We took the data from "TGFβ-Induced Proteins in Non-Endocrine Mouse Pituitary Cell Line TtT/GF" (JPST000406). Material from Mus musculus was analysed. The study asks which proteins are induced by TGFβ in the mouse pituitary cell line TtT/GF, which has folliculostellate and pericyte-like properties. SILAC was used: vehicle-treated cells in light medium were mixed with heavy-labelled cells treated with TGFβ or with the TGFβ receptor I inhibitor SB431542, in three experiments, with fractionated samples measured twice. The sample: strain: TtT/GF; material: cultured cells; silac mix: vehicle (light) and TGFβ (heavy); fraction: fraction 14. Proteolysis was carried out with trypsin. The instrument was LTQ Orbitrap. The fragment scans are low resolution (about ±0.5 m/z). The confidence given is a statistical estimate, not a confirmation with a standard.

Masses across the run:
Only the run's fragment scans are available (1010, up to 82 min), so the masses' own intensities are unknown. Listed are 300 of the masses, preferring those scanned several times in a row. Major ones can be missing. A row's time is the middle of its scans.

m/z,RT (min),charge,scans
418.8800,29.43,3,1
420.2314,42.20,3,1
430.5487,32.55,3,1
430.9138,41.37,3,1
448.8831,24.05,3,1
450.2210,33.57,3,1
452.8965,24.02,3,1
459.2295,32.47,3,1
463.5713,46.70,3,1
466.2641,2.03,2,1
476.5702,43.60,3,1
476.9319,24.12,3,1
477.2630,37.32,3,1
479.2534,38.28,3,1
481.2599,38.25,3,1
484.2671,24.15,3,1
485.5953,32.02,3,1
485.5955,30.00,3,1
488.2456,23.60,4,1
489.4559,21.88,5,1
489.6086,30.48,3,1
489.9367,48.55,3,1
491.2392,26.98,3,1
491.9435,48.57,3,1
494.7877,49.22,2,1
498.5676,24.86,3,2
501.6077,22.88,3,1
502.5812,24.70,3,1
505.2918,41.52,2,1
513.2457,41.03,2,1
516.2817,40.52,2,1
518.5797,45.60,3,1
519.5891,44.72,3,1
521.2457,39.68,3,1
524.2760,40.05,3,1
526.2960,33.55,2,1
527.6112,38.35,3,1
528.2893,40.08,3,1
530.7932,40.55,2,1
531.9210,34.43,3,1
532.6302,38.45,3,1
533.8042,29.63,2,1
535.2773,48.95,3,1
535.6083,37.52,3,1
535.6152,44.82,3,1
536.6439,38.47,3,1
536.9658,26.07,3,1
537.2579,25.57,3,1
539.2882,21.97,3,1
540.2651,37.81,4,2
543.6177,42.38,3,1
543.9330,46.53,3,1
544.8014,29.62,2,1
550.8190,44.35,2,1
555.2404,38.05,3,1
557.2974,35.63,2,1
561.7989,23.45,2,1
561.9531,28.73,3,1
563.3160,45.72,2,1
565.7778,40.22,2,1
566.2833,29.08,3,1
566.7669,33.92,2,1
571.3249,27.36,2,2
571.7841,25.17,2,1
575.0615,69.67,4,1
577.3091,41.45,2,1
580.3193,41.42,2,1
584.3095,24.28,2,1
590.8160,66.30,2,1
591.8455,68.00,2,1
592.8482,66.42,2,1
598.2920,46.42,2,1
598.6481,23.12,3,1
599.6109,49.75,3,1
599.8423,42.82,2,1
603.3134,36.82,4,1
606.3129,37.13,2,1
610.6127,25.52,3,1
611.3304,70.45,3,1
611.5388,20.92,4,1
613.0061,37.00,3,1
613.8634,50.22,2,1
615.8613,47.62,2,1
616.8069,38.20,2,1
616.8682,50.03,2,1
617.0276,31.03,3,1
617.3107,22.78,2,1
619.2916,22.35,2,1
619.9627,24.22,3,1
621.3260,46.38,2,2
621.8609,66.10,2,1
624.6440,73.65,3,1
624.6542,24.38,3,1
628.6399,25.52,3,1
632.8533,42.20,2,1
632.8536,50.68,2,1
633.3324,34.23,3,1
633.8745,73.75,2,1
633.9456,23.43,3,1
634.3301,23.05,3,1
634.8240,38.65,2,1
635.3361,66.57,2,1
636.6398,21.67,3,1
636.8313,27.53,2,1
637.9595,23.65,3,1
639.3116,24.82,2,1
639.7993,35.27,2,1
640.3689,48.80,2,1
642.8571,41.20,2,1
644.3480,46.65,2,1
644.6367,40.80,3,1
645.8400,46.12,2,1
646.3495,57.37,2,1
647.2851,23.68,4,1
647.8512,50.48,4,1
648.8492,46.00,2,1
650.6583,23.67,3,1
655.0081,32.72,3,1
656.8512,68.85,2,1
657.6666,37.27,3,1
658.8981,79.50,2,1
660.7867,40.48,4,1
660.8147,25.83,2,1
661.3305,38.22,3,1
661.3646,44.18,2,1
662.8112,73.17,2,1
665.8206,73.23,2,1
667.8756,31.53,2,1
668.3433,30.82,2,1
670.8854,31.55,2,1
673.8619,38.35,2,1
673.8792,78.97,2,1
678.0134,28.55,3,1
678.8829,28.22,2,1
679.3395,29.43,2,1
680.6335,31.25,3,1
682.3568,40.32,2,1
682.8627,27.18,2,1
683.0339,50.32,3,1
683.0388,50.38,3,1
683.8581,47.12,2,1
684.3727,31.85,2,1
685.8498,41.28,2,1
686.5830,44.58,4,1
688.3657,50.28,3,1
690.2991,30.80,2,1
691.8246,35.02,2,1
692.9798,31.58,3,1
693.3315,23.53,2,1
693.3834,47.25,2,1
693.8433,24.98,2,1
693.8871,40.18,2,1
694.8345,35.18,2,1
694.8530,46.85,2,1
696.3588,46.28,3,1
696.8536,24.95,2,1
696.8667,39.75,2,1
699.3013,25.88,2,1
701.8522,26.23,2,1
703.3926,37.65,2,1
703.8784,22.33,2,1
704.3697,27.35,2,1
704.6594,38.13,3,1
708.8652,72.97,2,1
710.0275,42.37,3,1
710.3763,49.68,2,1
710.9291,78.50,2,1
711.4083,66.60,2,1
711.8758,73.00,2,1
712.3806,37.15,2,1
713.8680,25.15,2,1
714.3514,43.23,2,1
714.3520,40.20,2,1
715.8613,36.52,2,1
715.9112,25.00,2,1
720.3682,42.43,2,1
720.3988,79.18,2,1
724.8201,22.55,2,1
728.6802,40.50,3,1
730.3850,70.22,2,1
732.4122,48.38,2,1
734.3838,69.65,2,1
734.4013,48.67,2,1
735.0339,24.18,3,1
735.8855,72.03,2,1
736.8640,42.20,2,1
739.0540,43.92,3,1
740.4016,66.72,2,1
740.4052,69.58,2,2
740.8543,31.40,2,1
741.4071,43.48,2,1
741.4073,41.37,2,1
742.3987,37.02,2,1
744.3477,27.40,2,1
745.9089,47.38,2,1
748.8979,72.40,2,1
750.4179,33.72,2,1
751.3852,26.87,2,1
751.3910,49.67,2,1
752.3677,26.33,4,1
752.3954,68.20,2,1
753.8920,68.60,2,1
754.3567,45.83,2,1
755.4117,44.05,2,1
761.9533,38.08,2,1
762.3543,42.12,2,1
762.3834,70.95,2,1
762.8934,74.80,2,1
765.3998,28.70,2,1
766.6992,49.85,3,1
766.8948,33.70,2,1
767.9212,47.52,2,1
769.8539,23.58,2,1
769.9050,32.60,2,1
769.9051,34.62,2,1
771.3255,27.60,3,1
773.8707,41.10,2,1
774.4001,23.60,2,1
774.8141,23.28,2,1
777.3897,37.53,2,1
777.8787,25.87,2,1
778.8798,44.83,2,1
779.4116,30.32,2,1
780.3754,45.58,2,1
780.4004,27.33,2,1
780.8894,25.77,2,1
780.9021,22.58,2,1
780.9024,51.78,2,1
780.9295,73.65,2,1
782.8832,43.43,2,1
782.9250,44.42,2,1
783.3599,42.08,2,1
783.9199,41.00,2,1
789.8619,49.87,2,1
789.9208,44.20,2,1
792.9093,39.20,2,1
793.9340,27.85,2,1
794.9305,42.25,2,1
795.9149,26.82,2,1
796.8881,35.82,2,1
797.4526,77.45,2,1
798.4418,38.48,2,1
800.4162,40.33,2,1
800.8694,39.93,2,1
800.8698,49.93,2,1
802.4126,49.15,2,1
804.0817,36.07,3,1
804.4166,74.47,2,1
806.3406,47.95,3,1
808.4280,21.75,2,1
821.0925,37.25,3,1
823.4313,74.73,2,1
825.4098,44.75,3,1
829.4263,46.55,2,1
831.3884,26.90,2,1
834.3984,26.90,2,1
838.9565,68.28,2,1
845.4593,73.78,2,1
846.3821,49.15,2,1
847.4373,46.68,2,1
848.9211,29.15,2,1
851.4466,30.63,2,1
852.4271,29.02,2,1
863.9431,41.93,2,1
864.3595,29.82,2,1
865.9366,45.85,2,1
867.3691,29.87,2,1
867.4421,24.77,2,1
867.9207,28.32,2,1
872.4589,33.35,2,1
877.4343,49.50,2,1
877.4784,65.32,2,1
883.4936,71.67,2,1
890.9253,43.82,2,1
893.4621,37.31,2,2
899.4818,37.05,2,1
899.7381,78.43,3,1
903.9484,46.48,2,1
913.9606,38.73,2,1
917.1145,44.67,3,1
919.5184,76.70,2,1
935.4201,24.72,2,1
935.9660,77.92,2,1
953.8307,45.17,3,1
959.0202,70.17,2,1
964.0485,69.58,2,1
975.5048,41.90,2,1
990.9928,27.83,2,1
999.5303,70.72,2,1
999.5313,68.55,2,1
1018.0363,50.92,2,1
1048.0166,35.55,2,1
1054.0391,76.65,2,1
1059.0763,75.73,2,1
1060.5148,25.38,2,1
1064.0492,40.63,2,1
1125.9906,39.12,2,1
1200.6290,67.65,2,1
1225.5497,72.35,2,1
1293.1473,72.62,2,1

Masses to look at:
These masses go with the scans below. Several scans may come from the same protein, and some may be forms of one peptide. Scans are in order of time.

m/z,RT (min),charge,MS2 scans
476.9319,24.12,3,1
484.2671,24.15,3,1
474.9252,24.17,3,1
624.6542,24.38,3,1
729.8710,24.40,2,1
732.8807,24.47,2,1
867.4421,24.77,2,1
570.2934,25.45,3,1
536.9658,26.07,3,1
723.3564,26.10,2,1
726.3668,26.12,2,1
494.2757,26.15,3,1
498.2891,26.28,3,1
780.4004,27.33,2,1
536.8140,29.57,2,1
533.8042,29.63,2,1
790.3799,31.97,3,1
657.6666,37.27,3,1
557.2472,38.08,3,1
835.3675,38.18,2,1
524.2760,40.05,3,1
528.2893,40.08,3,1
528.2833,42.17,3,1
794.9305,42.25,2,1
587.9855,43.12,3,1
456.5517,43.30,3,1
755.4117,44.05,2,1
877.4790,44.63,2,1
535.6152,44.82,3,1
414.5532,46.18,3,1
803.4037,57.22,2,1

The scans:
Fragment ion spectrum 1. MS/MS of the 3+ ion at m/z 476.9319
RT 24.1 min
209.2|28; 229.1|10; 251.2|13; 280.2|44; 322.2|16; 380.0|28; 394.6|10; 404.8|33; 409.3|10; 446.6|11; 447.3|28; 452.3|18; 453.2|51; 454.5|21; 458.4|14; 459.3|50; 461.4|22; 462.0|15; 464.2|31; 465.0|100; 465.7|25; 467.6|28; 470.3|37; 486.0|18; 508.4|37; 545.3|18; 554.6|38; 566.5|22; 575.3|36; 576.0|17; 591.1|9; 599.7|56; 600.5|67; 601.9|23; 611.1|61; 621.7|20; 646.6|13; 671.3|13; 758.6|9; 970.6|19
Likeliest peptide: AHLHPDHLVEVR(+6), probability 99%
Annotation: 611.1 (y10(2+)) | 459.3 (b4) | 280.2 (y2) | 554.6 (y9(2+)) | 508.4 (y4) | 575.3 (b10(2+)) | 404.8 (b7(2+)) | 209.2 (b2) | 380.0 (y6(2+)) | 601.9 (y10-H2O(2+)) | 461.4 (b8(2+)) | 566.5 (b10-H2O(2+)) | 970.6 (y8) | 452.3 (b8-H2O(2+)) | 486.0 (y8(2+)) | 322.2 (b3) | 671.3 (b6) | 409.3 (y3) | 758.6 (y6)

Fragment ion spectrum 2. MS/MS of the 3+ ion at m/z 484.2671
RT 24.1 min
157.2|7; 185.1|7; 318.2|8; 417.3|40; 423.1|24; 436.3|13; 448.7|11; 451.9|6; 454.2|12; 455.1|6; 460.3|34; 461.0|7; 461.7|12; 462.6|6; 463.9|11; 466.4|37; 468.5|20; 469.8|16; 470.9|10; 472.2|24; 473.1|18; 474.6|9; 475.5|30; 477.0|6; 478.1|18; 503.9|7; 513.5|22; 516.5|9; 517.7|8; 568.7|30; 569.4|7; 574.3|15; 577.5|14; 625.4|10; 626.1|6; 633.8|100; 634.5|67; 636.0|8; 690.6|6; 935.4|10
Likeliest peptide: ALLQHENEVVHR(+6), probability 99%
Annotation: 633.8 (y10(2+)) | 417.3 (y3) | 423.1 (y10(3+)) | 513.5 (y8(2+)) | 468.5 (b8(2+)) | 577.5 (y9(2+)) | 935.4 (b8) | 516.5 (y4) | 318.2 (y2) | 636.0 (b11(2+)) | 185.1 (b2) | 157.2 (a2) | 690.6 (y11(2+))

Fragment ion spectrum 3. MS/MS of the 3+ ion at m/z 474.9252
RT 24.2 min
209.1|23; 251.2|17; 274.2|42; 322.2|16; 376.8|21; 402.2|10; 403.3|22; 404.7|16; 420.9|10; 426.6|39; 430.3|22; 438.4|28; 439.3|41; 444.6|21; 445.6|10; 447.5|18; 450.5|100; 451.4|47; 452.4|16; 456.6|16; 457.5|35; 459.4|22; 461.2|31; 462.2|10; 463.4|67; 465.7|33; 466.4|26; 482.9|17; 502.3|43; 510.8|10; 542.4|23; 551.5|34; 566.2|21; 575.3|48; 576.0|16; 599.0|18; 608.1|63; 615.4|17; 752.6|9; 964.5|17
Relative to scan 1, the neutral mass is about 6.02 Da lighter. The peaks in common include that scan's b2, b3, b4, b7(2+), b8(2+) and b10(2+). Shifted by that mass, divided by the ion's charge: that scan's y2 to 274.2, y3 to 403.3, y4 to 502.3, y6 to 752.6, y6(2+) to 376.8.
Likeliest peptide: AHLHPDHLVEVR, probability 99%
Annotation: 608.1 (y10(2+)) | 575.3 (b10(2+)) | 502.3 (y4) | 274.2 (y2) | 551.5 (y9(2+)) | 461.2 (b8(2+)) | 542.4 (y9-H2O(2+)) | 209.1 (b2) | 403.3 (y3) | 459.4 (b4) | 376.8 (y6(2+)) | 599.0 (y10-H2O(2+)) | 615.4 (y5) | 964.5 (y8) | 482.9 (y8(2+)) | 322.2 (b3) | 404.7 (b7(2+)) | 510.8 (b9(2+)) | 752.6 (y6)

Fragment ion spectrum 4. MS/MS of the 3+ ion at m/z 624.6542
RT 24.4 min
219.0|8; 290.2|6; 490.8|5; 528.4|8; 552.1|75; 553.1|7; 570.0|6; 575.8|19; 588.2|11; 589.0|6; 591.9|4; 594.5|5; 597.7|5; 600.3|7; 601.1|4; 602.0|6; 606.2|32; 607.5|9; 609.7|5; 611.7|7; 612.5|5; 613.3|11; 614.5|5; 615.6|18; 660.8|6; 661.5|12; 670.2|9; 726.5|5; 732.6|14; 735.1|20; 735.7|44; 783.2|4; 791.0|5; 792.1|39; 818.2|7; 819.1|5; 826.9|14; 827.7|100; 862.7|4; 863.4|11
Likeliest peptide: FAALMQHQATDK(+6)DQAGK(+6), probability 99%
Annotation: 827.7 (y15(2+)) | 552.1 (y15(3+)) | 735.7 (y13(2+)) | 792.1 (y14(2+)) | 606.2 (y11(2+)) | 575.8 (y16(3+)) | 732.6 (b13(2+)) | 863.4 (y16(2+)) | 670.2 (y12(2+)) | 528.4 (y14(3+) or y10-H2O(2+)) | 219.0 (b2) | 290.2 (b3)

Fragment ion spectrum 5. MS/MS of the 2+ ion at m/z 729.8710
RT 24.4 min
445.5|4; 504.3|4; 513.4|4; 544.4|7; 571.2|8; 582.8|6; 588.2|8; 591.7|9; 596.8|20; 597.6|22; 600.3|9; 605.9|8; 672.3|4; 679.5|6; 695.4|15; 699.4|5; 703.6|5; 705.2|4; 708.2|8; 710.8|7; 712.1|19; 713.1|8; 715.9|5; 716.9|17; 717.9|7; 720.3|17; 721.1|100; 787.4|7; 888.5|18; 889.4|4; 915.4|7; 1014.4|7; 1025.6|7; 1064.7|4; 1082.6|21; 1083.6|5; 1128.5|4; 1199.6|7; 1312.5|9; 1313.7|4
Likeliest peptide: TFQGHTNEVNAIK, probability 99%
Annotation: 721.1 (precursor-H2O(2+)) | 1082.6 (y10) | 596.8 (y11-H2O(2+)) | 888.5 (y8) | 1312.5 (b12) | 600.3 (b11(2+)) | 571.2 (b5) | 605.9 (y11(2+)) | 1025.6 (y9) | 1199.6 (b11) | 787.4 (y7) | 544.4 (y5) | 915.4 (b8) | 1014.4 (b9) | 679.5 (y12(2+)) | 1083.6 (y10 iso1) | 672.3 (b6) | 504.3 (y9-H2O(2+)) | 513.4 (y9(2+)) | 1313.7 (b12 iso1) | 1064.7 (y10-H2O) | 889.4 (y8 iso1) | 1128.5 (b10)

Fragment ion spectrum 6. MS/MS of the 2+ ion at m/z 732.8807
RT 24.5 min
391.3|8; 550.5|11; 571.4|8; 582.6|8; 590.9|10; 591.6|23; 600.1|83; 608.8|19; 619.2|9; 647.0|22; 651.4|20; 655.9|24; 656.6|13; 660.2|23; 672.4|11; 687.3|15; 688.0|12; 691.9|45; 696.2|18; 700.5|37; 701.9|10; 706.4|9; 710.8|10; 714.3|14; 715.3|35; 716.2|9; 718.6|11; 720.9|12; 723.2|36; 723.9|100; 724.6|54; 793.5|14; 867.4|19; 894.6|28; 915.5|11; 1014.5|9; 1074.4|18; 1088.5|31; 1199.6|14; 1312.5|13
Compared with scan 5, the neutral mass is about 6.02 Da heavier. The peaks in common include that scan's b5, b6, b8, b9 and b11. Shifted by that mass, divided by the ion's charge: that scan's y5 to 550.5, y7 to 793.5, y8 to 894.6, y10 to 1088.5, y11(2+) to 608.8.
Likeliest peptide: TFQGHTNEVNAIK(+6), probability 99%
Annotation: 723.9 (precursor-H2O(2+)) | 600.1 (y11-H2O(2+) or b11(2+)) | 1088.5 (y10) | 894.6 (y8) | 608.8 (y11(2+)) | 1199.6 (b11) | 793.5 (y7) | 550.5 (y5) | 672.4 (b6) | 915.5 (b8) | 1014.5 (b9) | 571.4 (b5)

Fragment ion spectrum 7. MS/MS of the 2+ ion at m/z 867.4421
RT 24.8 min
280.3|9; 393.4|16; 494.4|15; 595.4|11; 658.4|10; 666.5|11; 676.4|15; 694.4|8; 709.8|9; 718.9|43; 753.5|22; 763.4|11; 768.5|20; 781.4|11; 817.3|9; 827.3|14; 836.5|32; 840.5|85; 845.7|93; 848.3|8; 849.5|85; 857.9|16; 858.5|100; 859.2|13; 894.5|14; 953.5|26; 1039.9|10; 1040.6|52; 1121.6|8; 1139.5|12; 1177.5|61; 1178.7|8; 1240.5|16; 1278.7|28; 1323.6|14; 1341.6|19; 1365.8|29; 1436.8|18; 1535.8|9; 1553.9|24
Likeliest peptide: TPVASTHSISSATTPDR(+6), probability 99%
Annotation: 858.5 (precursor-H2O(2+)) | 840.5 (y8) | 1177.5 (y11) | 1040.6 (y10) | 718.9 (y14(2+)) | 1365.8 (y13) | 1278.7 (y12) | 953.5 (y9) | 1553.9 (b16) | 753.5 (y7) | 768.5 (y15(2+) or b16-H2O(2+)) | 1341.6 (b14) | 1436.8 (y14) | 393.4 (y3) | 1240.5 (b13) | 676.4 (b7-H2O) | 494.4 (y4) | 894.5 (b9) | 1323.6 (b14-H2O) | 1139.5 (b12) | 595.4 (y5) | 666.5 (y6) | 781.4 (b8) | 763.4 (b8-H2O) | 817.3 (y16(2+)) | 1535.8 (y15) | 280.3 (b3-H2O) | 694.4 (b7) | 1121.6 (b12-H2O) | 1178.7 (y11 iso1)

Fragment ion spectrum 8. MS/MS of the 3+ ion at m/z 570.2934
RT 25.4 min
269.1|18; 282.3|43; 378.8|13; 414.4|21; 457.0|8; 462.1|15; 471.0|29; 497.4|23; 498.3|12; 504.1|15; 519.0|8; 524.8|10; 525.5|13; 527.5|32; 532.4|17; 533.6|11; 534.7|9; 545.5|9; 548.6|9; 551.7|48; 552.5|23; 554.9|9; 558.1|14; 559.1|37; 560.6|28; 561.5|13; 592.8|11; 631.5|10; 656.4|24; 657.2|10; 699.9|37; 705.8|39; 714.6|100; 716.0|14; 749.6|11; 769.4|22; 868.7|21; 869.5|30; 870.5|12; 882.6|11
Likeliest peptide: NPVHNGHALLMQDTR(+6), probability 99%
Annotation: 714.6 (b13(2+)) | 282.3 (y2) | 699.9 (y12(2+)) | 527.5 (b10(2+)) | 471.0 (b9(2+)) | 656.4 (y5) | 769.4 (y6) | 414.4 (b8(2+)) | 378.8 (b7(2+)) | 525.5 (y4) | 749.6 (y13(2+)) | 592.8 (b11(2+)) | 882.6 (y7) | 631.5 (y11(2+))

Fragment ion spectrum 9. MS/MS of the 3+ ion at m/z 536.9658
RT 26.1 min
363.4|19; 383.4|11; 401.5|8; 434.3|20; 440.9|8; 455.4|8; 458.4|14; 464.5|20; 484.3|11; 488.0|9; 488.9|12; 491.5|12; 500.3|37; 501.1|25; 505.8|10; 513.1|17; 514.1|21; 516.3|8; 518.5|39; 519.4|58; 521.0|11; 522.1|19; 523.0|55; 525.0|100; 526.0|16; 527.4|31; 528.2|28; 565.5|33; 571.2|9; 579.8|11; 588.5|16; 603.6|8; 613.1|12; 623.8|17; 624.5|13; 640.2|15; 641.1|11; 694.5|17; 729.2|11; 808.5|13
Likeliest peptide: K(+6)HLVESTNEMAPLK(+6), probability 99%
Annotation: 523.0 (b9(2+)) | 565.5 (y5) | 434.3 (y4) | 363.4 (y3) | 623.8 (b11(2+)) | 694.5 (y6) | 588.5 (b10(2+)) | 458.4 (b8(2+)) | 808.5 (y7) | 613.1 (y11(2+)) | 484.3 (b4) | 729.2 (b13(2+) or y13-H2O(2+)) | 455.4 (y8(2+)) | 401.5 (b7(2+))

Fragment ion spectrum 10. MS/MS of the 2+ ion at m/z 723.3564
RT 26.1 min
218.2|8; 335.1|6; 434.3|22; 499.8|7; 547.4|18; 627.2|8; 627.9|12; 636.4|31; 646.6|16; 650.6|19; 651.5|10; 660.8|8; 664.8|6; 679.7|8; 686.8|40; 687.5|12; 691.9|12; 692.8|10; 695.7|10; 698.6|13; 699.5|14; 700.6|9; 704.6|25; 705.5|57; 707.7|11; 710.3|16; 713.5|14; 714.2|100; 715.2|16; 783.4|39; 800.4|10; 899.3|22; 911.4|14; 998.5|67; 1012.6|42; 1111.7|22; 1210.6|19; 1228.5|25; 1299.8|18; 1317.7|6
Likeliest peptide: SSC(cam)ISQHVISEAK, probability 99%
Annotation: 714.2 (precursor-H2O(2+)) | 998.5 (y9) | 1012.6 (b9) | 783.4 (y7) | 636.4 (y11(2+)) | 1228.5 (b11) | 1111.7 (y10) | 434.3 (y4) | 899.3 (b8) | 1210.6 (b11-H2O) | 650.6 (b12(2+)) | 1299.8 (b12) | 547.4 (y5) | 646.6 (y6) | 911.4 (y8) | 800.4 (b7) | 218.2 (y2) | 679.7 (y12(2+)) | 499.8 (y9(2+)) | 335.1 (b3)

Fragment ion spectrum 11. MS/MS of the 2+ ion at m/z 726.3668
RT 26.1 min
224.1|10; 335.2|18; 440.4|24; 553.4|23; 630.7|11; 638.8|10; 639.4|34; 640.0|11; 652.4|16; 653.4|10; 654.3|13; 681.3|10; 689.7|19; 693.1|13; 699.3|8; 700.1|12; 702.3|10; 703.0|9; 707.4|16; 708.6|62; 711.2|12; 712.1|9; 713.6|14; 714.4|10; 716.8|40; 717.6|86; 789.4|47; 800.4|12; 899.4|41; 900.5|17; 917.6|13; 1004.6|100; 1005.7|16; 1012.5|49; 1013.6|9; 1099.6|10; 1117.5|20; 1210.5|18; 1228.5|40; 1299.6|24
Compared with scan 10, the neutral mass is about 6.02 Da heavier. The peaks in common include that scan's b7, b8, b9, b11 and b12. Moved by the same mass: scan 10's y2 to 224.1, y4 to 440.4, y5 to 553.4, y6 to 652.4, y7 to 789.4.
Likeliest peptide: SSC(cam)ISQHVISEAK(+6), probability 99%
Annotation: 1004.6 (y9) | 717.6 (precursor-H2O(2+)) | 1012.5 (b9) | 789.4 (y7) | 899.4 (b8) | 1228.5 (b11) | 639.4 (y11(2+)) | 440.4 (y4) | 1299.6 (b12) | 553.4 (y5) | 1117.5 (y10) | 1210.5 (b11-H2O) | 335.2 (b3 or y3-H2O) | 1005.7 (y9 iso1) | 652.4 (y6) | 917.6 (y8) | 800.4 (b7) | 1099.6 (b10) | 224.1 (y2) | 1013.6 (b9 iso1)

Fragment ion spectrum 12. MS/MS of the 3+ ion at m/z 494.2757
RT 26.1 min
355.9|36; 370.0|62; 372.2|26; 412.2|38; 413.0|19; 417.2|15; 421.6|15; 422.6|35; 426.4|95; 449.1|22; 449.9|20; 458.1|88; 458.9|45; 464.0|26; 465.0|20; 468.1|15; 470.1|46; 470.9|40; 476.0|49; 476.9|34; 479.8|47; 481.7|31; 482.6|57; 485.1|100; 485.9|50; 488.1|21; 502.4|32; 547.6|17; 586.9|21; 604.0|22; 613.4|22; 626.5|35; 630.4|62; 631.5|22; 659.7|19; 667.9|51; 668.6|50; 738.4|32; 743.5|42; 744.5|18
Likeliest peptide: TKHEEILQNLQK, probability 99%
Annotation: 426.4 (b7(2+)) | 630.4 (y5) | 370.0 (b6(2+)) | 667.9 (b11(2+)) | 743.5 (y6) | 626.5 (y10(2+)) | 738.4 (b6) | 502.4 (y4) | 372.2 (y6(2+)) | 631.5 (y5 iso1) | 604.0 (b10(2+)) | 613.4 (y5-NH3) | 744.5 (y6 iso1) | 547.6 (b9(2+))

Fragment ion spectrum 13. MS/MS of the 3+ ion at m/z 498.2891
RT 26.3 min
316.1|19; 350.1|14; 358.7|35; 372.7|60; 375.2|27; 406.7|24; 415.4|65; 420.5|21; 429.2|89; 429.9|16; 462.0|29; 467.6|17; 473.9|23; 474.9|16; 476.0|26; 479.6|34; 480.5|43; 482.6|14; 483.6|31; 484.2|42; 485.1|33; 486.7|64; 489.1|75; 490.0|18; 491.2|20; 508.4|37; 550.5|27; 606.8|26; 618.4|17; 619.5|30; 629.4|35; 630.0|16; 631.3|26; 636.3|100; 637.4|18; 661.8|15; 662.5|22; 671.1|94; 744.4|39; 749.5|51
Likeliest peptide: TK(+6)HEEILQNLQK(+6), probability 99%
Annotation: 636.3 (y5) | 671.1 (b11(2+)) | 429.2 (b7(2+)) | 372.7 (b6(2+)) | 749.5 (y6) | 744.4 (b6) | 508.4 (y4) | 629.4 (y10(2+)) | 550.5 (b9(2+)) | 375.2 (y6(2+)) | 631.3 (b5) | 606.8 (b10(2+)) | 491.2 (y4-NH3) | 316.1 (b5(2+)) | 637.4 (y5 iso1) | 618.4 (y5-H2O)

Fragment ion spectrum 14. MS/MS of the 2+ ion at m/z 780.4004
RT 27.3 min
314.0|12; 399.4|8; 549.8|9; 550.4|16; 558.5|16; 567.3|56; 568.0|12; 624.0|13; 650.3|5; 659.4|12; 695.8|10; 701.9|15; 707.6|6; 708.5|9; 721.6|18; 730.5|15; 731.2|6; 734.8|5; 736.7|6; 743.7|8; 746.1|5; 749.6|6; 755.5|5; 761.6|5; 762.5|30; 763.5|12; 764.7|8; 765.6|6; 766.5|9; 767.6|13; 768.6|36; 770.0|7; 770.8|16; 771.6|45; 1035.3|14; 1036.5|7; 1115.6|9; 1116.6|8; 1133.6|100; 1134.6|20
Likeliest peptide: LEAIPNSGLDHTHR, probability 90%
Annotation: 1133.6 (y10) | 567.3 (y10(2+)) | 771.6 (precursor-H2O(2+)) | 1134.6 (y10 iso1) | 558.5 (y10-H2O(2+)) | 550.4 (y4) | 624.0 (y11(2+)) | 314.0 (b3) | 659.4 (y12(2+)) | 1115.6 (y10-H2O) | 708.5 (b7-NH3) | 399.4 (a4) | 650.3 (y12-H2O(2+))

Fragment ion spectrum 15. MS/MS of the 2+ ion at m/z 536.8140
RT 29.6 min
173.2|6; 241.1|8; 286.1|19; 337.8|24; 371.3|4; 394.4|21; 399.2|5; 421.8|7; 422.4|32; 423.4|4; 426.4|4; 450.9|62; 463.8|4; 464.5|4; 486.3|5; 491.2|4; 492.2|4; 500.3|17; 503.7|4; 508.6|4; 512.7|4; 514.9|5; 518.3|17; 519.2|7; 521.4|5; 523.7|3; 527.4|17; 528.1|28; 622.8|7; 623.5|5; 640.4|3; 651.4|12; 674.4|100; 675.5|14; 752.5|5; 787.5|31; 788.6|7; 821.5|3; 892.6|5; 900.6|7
Likeliest peptide: TALIHDGLAR(+6), probability 99%
Annotation: 674.4 (y6) | 450.9 (y8(2+)) | 422.4 (y4) | 787.5 (y7) | 528.1 (precursor-H2O(2+)) | 337.8 (y6(2+)) | 394.4 (y7(2+)) | 286.1 (b3) | 518.3 (b5-H2O) | 675.5 (y6 iso1) | 651.4 (b6) | 788.6 (y7 iso1) | 900.6 (y8) | 173.2 (b2) | 486.3 (y9(2+)) | 399.2 (b4) | 892.6 (b9) | 423.4 (y4 iso1) | 371.3 (a4) | 821.5 (b8)

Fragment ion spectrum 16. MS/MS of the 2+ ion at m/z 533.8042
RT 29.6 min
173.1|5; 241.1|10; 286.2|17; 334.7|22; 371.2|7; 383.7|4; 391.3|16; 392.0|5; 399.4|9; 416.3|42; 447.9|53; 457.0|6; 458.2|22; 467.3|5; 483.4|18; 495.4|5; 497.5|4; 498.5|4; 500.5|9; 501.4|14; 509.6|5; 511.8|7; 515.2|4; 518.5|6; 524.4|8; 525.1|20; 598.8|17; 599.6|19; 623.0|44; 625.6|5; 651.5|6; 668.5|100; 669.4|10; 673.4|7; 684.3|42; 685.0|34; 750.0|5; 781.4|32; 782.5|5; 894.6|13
Against scan 15, this peptide measures about 6.02 Da lighter. Shared peaks include that scan's b2, b3, b4 and b6. Shifted by that mass, divided by the ion's charge: that scan's y4 to 416.3, y6 to 668.5, y6(2+) to 334.7, y7 to 781.4, y7(2+) to 391.3.
Likeliest peptide: TALIHDGLAR, probability 99%
Annotation: 668.5 (y6) | 447.9 (y8(2+)) | 416.3 (y4) | 781.4 (y7) | 334.7 (y6(2+)) | 525.1 (precursor-H2O(2+)) | 483.4 (y9(2+)) | 286.2 (b3) | 391.3 (y7(2+)) | 894.6 (y8) | 669.4 (y6 iso1) | 399.4 (b4) | 518.5 (b5-H2O) | 651.5 (b6) | 782.5 (y7 iso1) | 173.1 (b2)

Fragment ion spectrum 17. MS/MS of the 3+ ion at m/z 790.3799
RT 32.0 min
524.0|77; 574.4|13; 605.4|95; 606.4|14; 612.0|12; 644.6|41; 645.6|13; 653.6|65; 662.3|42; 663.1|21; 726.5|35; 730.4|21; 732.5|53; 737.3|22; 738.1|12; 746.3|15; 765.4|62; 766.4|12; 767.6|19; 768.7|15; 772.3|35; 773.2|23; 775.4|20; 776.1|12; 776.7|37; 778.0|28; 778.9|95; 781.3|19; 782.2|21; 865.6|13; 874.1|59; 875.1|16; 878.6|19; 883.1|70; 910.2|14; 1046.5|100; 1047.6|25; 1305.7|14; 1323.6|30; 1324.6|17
Likeliest peptide: SSPVNNHSSPSQTPALC(cam)PPETR(+6), probability 90%
Annotation: 1046.5 (y9) | 605.4 (y5) | 524.0 (y9(2+)) | 883.1 (b17(2+)) | 765.4 (y6) | 874.1 (b17-H2O(2+)) | 732.5 (y20(3+)) | 662.3 (b13(2+)) | 1323.6 (b13) | 1047.6 (y9 iso1) | 737.3 (b15-H2O(2+)) | 730.4 (y13(2+)) | 1324.6 (b13 iso1) | 746.3 (b15(2+)) | 606.4 (y5 iso1) | 574.4 (y10(2+)) | 766.4 (y6 iso1) | 612.0 (b12(2+))

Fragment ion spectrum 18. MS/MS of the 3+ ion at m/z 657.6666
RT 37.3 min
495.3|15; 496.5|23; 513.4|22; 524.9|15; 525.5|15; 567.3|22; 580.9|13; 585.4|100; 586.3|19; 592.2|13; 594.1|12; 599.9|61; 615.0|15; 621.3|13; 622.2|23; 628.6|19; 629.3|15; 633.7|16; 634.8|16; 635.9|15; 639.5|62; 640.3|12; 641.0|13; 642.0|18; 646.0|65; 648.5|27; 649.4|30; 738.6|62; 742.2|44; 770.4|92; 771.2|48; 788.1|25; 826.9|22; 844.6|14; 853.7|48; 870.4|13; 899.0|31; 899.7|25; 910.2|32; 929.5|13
Likeliest peptide: SSGSLGHR(+6)PSQEMDVMLK(+6), probability 99%
Annotation: 770.4 (y13(2+)) | 738.6 (b14(2+)) | 599.9 (y16(3+)) | 853.7 (b16(2+)) | 742.2 (y6) | 910.2 (b17(2+)) | 899.0 (y16(2+)) | 788.1 (b8) | 826.9 (y14(2+)) | 870.4 (y15(2+)) | 592.2 (y10(2+))

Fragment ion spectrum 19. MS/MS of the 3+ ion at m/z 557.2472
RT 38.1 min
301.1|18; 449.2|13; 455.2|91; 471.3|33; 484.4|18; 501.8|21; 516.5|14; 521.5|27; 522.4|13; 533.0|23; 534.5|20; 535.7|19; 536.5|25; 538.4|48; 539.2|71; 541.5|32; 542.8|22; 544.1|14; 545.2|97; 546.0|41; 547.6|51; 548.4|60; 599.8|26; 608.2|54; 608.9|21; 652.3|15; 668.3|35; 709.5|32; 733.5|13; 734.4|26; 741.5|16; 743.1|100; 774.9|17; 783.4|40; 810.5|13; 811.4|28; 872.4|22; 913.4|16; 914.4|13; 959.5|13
Likeliest peptide: NAC(cam)DHLSGFNVC(cam)NR(+6), probability 80%; other, probability 20%
Annotation: 743.1 (y12(2+)) | 455.2 (y3) | 608.2 (b11(2+)) | 668.3 (y5) | 872.4 (y7) | 501.8 (b9(2+)) | 959.5 (y8)

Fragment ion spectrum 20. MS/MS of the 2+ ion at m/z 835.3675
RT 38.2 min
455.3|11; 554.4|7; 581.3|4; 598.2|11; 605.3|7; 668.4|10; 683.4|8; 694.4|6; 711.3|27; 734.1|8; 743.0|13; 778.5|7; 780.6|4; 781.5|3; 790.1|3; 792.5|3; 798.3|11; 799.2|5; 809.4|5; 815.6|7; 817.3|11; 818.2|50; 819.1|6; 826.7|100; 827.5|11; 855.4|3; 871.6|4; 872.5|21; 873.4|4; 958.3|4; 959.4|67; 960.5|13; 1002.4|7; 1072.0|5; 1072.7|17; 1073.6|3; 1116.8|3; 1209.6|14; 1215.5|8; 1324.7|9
Likeliest peptide: NAC(cam)DHLSGFNVC(cam)NR(+6), probability 99%
Annotation: 826.7 (precursor-H2O(2+)) | 959.4 (y8) | 711.3 (b6) | 872.5 (y7) | 1072.7 (y9) | 1209.6 (y10) | 960.5 (y8 iso1) | 743.0 (y12(2+)) | 798.3 (b7) | 455.3 (y3) | 598.2 (b5) | 668.4 (y5) | 1324.7 (y11) | 734.1 (y12-H2O(2+)) | 1215.5 (b11) | 683.4 (a6) | 778.5 (y13(2+)) | 554.4 (y4) | 815.6 (y6) | 1002.4 (b9) | 605.3 (y10(2+)) | 694.4 (b6-NH3) | 799.2 (b7 iso1) | 873.4 (y7 iso1) | 581.3 (b5-NH3) | 1073.6 (y9 iso1)

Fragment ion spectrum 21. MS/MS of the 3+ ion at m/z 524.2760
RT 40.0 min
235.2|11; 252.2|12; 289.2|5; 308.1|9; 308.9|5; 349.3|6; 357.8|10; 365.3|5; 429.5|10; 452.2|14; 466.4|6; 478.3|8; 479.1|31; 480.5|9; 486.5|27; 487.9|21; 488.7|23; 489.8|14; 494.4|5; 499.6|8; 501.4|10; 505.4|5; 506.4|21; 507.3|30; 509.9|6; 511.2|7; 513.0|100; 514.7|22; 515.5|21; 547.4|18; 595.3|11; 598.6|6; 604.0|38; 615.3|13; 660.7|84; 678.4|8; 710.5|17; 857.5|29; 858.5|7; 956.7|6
Likeliest peptide: NHLLHVFDEYKR, probability 99%
Annotation: 660.7 (y10(2+)) | 604.0 (y9(2+)) | 479.1 (y7(2+)) | 857.5 (y6) | 486.5 (y11(3+)) | 488.7 (b8(2+)) | 547.4 (y8(2+)) | 710.5 (y5) | 615.3 (b5) | 252.2 (b2) | 235.2 (b2-NH3) | 595.3 (y4) | 357.8 (b6(2+)) | 429.5 (y6(2+)) | 308.1 (b5(2+)) | 478.3 (b4) | 858.5 (y6 iso1) | 466.4 (y3) | 956.7 (y7) | 365.3 (b3)

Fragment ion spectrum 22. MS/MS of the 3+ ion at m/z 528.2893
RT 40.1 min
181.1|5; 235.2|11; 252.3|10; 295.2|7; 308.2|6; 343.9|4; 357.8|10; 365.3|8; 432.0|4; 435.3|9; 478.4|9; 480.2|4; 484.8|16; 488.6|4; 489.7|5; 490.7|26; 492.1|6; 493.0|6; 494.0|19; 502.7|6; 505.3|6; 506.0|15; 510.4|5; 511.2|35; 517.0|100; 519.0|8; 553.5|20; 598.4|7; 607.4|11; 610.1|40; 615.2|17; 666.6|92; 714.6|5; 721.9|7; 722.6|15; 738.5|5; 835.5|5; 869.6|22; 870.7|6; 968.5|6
Compared with scan 21, this peptide measures about 12.04 Da heavier. Recurring here: scan 21's b2, b3, b5, b5(2+) and b6(2+). Moved by the same mass, divided by the ion's charge: scan 21's y4 to 607.4, y5 to 722.6, y6 to 869.6, y6(2+) to 435.3, y7 to 968.5.
Likeliest peptide: NHLLHVFDEYK(+6)R(+6), probability 99%
Annotation: 666.6 (y10(2+)) | 610.1 (y9(2+)) | 490.7 (y11(3+)) | 869.6 (y6) | 553.5 (y8(2+) or b9(2+)) | 615.2 (b5) | 484.8 (y7(2+)) | 722.6 (y5) | 235.2 (b2-NH3) | 607.4 (y4) | 357.8 (b6(2+)) | 252.3 (b2) | 478.4 (y3 or b4) | 435.3 (y6(2+)) | 365.3 (b3) | 598.4 (b5-NH3) | 308.2 (b5(2+)) | 870.7 (y6 iso1) | 968.5 (y7) | 714.6 (b6) | 181.1 (y1)

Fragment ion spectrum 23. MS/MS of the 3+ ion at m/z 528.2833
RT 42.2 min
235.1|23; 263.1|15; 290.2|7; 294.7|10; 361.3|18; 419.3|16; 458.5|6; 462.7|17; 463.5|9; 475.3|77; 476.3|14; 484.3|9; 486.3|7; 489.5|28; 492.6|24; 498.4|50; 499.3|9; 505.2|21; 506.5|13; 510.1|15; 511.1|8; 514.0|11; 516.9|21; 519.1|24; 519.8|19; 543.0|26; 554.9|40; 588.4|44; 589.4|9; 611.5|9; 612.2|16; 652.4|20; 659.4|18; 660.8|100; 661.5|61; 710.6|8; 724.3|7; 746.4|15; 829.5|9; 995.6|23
Likeliest peptide: YVVHPQISALNADR, probability 99%
Annotation: 660.8 (y12(2+)) | 475.3 (y4) | 498.4 (b9(2+)) | 588.4 (y5) | 554.9 (b10(2+)) | 489.5 (b9-H2O(2+)) | 543.0 (y10(2+)) | 995.6 (b9) | 235.1 (a2) | 659.4 (y6) | 361.3 (y3) | 462.7 (b8(2+)) | 612.2 (b11(2+)) | 419.3 (b7(2+)) | 263.1 (b2) | 746.4 (y7) | 476.3 (y4 iso1) | 294.7 (y5(2+)) | 589.4 (y5 iso1) | 611.5 (y11(2+)) | 710.6 (y13(2+)) | 724.3 (b6) | 290.2 (y2)

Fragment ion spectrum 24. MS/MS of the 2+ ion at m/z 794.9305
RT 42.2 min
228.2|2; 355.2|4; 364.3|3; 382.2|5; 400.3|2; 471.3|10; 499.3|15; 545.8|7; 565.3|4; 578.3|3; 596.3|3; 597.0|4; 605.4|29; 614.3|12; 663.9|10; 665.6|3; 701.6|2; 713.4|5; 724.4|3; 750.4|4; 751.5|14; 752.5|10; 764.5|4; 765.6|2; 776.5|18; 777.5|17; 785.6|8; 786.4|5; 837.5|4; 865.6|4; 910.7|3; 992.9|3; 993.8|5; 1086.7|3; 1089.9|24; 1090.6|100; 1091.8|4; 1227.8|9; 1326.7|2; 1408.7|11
Compared with scan 23, this peptide measures about 6.02 Da heavier. Shared peaks include scan 23's b6. Shifted by that mass, divided by the ion's charge: scan 23's y6 to 665.6, y11(2+) to 614.3, y12(2+) to 663.9, y13(2+) to 713.4.
Likeliest peptide: YVVHPQISALNADR(+6), probability 99%
Annotation: 1090.6 (y10) | 605.4 (y11-H2O(2+)) | 499.3 (b4) | 614.3 (y11(2+)) | 1408.7 (b13) | 471.3 (a4) | 663.9 (y12(2+)) | 1227.8 (y11) | 713.4 (y13(2+)) | 865.6 (y8) | 837.5 (b7) | 596.3 (b5) | 578.3 (b5-H2O) | 665.6 (y6) | 724.4 (b6) | 1326.7 (y12)

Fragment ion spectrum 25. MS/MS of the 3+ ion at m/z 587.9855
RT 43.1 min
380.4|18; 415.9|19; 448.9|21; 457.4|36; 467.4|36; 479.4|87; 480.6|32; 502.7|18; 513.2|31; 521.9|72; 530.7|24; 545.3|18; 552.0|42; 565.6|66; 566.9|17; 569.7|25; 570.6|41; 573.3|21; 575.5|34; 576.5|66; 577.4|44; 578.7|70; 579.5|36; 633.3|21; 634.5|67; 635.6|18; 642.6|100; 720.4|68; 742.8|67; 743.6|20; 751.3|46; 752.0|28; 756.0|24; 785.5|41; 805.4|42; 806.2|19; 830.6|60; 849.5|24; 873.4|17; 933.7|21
Likeliest peptide: FLQHMQQEQIVQVK(+6), probability 99%
Annotation: 642.6 (b10(2+)) | 479.4 (y4) | 521.9 (b8(2+)) | 720.4 (y6) | 751.3 (y12(2+)) | 805.4 (b13(2+)) | 785.5 (b6) | 457.4 (b7(2+)) | 480.6 (y4 iso1) | 849.5 (y7) | 756.0 (b12(2+)) | 380.4 (y3)

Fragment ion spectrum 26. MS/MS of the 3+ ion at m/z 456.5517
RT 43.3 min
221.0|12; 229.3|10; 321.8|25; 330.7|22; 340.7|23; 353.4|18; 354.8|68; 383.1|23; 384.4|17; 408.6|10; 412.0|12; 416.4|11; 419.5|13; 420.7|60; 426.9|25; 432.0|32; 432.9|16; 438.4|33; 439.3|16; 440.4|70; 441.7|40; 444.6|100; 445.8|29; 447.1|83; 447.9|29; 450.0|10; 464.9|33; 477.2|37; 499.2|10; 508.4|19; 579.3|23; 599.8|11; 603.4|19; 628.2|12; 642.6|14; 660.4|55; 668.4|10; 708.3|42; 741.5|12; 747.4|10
Likeliest peptide: FHMYEGYSLSK(+6), probability 99%
Annotation: 440.4 (y4) | 354.8 (b5(2+)) | 660.4 (y6) | 708.3 (b5) | 477.2 (y8(2+)) | 464.9 (b7(2+)) | 579.3 (b4) | 383.1 (b6(2+)) | 330.7 (y6(2+)) | 603.4 (y5) | 508.4 (b8(2+)) | 353.4 (y3) | 221.0 (y4(2+)) | 499.2 (b8-H2O(2+)) | 747.4 (b6-H2O)

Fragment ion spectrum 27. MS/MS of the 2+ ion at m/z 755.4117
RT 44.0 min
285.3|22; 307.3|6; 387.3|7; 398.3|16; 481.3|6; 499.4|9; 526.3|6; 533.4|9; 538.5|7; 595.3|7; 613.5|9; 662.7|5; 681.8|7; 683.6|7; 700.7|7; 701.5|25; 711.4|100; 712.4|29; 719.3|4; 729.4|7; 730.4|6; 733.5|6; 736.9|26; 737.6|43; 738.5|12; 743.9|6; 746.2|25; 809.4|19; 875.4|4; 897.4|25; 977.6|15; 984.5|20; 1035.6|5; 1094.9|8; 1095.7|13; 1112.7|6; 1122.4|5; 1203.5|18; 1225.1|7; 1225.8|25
Likeliest peptide: FHIQSPVPAPEPGK(+6), probability 99%
Annotation: 701.5 (y7) | 897.4 (y9) | 1225.8 (y12) | 285.3 (b2) | 984.5 (y10) | 809.4 (b7) | 1203.5 (b11) | 398.3 (b3) | 977.6 (b9) | 1095.7 (y11-NH3) | 613.5 (b5 or y12(2+)) | 533.4 (y5) | 683.6 (y7-H2O) | 595.3 (b5-H2O) | 307.3 (y3) | 526.3 (b4) | 1112.7 (y11)

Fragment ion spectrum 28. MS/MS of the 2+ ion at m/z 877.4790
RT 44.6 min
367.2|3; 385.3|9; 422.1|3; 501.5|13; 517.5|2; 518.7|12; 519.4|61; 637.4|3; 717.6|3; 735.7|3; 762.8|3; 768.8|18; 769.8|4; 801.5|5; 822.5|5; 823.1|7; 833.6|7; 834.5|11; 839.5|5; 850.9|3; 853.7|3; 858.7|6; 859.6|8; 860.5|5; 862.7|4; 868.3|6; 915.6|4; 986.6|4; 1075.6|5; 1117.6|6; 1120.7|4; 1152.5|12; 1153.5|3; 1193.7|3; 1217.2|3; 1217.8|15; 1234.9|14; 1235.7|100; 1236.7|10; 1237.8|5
Likeliest peptide: SVHSLISDFK(+6)DPPTAK(+6), probability 99%
Annotation: 1235.7 (b11) | 519.4 (y5) | 1217.8 (b11-H2O) | 501.5 (y5-H2O) | 1236.7 (b11 iso1) | 1117.6 (y10) | 839.5 (b8) | 915.6 (y8) | 1120.7 (b10) | 986.6 (b9) | 637.4 (b6)

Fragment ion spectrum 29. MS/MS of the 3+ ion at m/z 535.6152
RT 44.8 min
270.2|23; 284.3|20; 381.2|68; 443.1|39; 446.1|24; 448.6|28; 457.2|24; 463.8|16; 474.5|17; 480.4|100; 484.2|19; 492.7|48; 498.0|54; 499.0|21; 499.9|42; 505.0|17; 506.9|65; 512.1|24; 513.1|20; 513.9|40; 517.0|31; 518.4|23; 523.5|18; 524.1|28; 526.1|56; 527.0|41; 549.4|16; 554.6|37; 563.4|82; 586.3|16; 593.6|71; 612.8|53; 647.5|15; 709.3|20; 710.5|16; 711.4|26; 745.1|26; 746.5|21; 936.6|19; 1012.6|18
Likeliest peptide: YPHC(cam)AVNGLLVAER(+6), probability 75%; other, probability 25%
Annotation: 480.4 (y4) | 563.4 (b10(2+)) | 593.6 (y5) | 381.2 (y3) | 506.9 (b9(2+)) | 498.0 (b9-H2O(2+)) | 612.8 (b11(2+)) | 1012.6 (b9)

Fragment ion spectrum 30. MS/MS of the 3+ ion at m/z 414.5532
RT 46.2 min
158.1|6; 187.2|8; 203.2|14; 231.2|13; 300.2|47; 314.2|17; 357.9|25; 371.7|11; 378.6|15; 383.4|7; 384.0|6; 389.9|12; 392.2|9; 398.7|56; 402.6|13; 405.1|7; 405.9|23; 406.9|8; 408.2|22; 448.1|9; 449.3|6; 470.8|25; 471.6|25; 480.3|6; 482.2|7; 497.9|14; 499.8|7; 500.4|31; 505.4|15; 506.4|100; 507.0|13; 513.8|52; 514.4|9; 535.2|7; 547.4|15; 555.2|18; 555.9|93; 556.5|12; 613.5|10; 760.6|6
Likeliest peptide: MVNHFIAEFK(+6), probability 99%
Annotation: 506.4 (y8(2+)) | 555.9 (y9(2+)) | 300.2 (y2) | 500.4 (y4) | 203.2 (a2) | 231.2 (b2) | 613.5 (y5) | 482.2 (b4) | 760.6 (y6)

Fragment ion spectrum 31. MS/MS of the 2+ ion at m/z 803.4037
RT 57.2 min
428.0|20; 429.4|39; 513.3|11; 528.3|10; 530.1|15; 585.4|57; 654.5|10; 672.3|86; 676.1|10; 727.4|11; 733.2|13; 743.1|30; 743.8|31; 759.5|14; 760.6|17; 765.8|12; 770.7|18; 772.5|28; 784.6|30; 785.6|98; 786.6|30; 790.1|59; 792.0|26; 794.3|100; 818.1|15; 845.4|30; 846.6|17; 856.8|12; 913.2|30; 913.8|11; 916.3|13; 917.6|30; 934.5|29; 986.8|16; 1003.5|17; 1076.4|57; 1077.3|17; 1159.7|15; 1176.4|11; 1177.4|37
Likeliest peptide: ANNTEYGLASGVFTR(+6), probability 99%
Annotation: 794.3 (precursor-H2O(2+)) | 672.3 (y6) | 585.4 (y5) | 1076.4 (y10) | 429.4 (y3) | 1177.4 (b12) | 913.2 (y9) | 845.4 (b8-H2O) | 934.5 (b9) | 1077.3 (y10 iso1) | 846.6 (b8-H2O iso1) | 1003.5 (b10-H2O) | 530.1 (b5) | 916.3 (b9-H2O) | 733.2 (b7-NH3) | 513.3 (b5-NH3) | 528.3 (y4) | 676.1 (b6-NH3)

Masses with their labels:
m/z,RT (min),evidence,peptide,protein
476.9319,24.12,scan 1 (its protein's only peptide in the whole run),AHLHPDHLVEVR(+6),Osbpl11 (rests on one peptide)
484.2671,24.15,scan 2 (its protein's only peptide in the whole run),ALLQHENEVVHR(+6),Pcnt (rests on one peptide)
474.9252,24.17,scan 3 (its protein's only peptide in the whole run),AHLHPDHLVEVR,Osbpl11 (rests on one peptide)
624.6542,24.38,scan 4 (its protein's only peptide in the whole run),FAALMQHQATDK(+6)DQAGK(+6),Dbr1 (rests on one peptide)
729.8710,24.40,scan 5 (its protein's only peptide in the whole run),TFQGHTNEVNAIK,Tbl1x (or a close relative) (rests on one peptide)
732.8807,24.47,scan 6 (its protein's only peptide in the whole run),TFQGHTNEVNAIK(+6),Tbl1x (or a close relative) (rests on one peptide)
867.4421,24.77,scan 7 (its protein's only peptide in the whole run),TPVASTHSISSATTPDR(+6),Mark3 (rests on one peptide)
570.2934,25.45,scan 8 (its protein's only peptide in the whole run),NPVHNGHALLMQDTR(+6),Papss2 (rests on one peptide)
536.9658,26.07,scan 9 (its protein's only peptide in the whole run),K(+6)HLVESTNEMAPLK(+6),Uggt1 (rests on one peptide)
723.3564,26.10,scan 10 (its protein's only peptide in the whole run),SSC(cam)ISQHVISEAK,Ltbp4 (rests on one peptide)
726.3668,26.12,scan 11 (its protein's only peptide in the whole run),SSC(cam)ISQHVISEAK(+6),Ltbp4 (rests on one peptide)
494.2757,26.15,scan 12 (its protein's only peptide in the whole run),TKHEEILQNLQK,Clip1 (rests on one peptide)
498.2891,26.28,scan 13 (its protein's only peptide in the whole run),TK(+6)HEEILQNLQK(+6),Clip1 (rests on one peptide)
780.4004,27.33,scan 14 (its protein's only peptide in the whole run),LEAIPNSGLDHTHR,Slc44a1 (rests on one peptide)
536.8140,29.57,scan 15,TALIHDGLAR(+6),Rps12
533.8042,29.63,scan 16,TALIHDGLAR,Rps12
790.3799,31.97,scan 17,SSPVNNHSSPSQTPALC(cam)PPETR(+6),Cep170
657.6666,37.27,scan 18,SSGSLGHR(+6)PSQEMDVMLK(+6),Cep170
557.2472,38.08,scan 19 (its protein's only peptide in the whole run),NAC(cam)DHLSGFNVC(cam)NR(+6) (uncertain),"Sf3b6, if the peptide is right (rests on one peptide)"
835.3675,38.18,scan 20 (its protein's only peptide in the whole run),NAC(cam)DHLSGFNVC(cam)NR(+6),Sf3b6 (rests on one peptide)
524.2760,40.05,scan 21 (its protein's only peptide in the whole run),NHLLHVFDEYKR,Anxa4 (rests on one peptide)
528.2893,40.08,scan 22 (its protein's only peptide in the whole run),NHLLHVFDEYK(+6)R(+6),Anxa4 (rests on one peptide)
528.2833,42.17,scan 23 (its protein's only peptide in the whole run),YVVHPQISALNADR,Mrps30 (rests on one peptide)
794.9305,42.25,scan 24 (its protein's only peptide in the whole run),YVVHPQISALNADR(+6),Mrps30 (rests on one peptide)
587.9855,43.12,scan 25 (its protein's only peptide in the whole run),FLQHMQQEQIVQVK(+6),Eif2d (rests on one peptide)
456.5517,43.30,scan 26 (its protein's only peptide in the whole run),FHMYEGYSLSK(+6),Pnp (rests on one peptide)
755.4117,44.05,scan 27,FHIQSPVPAPEPGK(+6),Lama5
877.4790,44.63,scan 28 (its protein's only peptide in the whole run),SVHSLISDFK(+6)DPPTAK(+6),Stxbp1 (rests on one peptide)
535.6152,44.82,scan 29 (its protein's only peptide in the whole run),YPHC(cam)AVNGLLVAER(+6) (uncertain),"Emc8, if the peptide is right (rests on one peptide)"
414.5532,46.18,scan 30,MVNHFIAEFK(+6),Hspa8
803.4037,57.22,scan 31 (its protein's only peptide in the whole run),ANNTEYGLASGVFTR(+6),Aldh1l2 (rests on one peptide)

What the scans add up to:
- Scans 17 and 18: 2 peptides of Centrosomal protein of 170 kDa (Cep170, Q6A065). These scans cover residues 460-477 and 1521-1542 of its 1588 residues.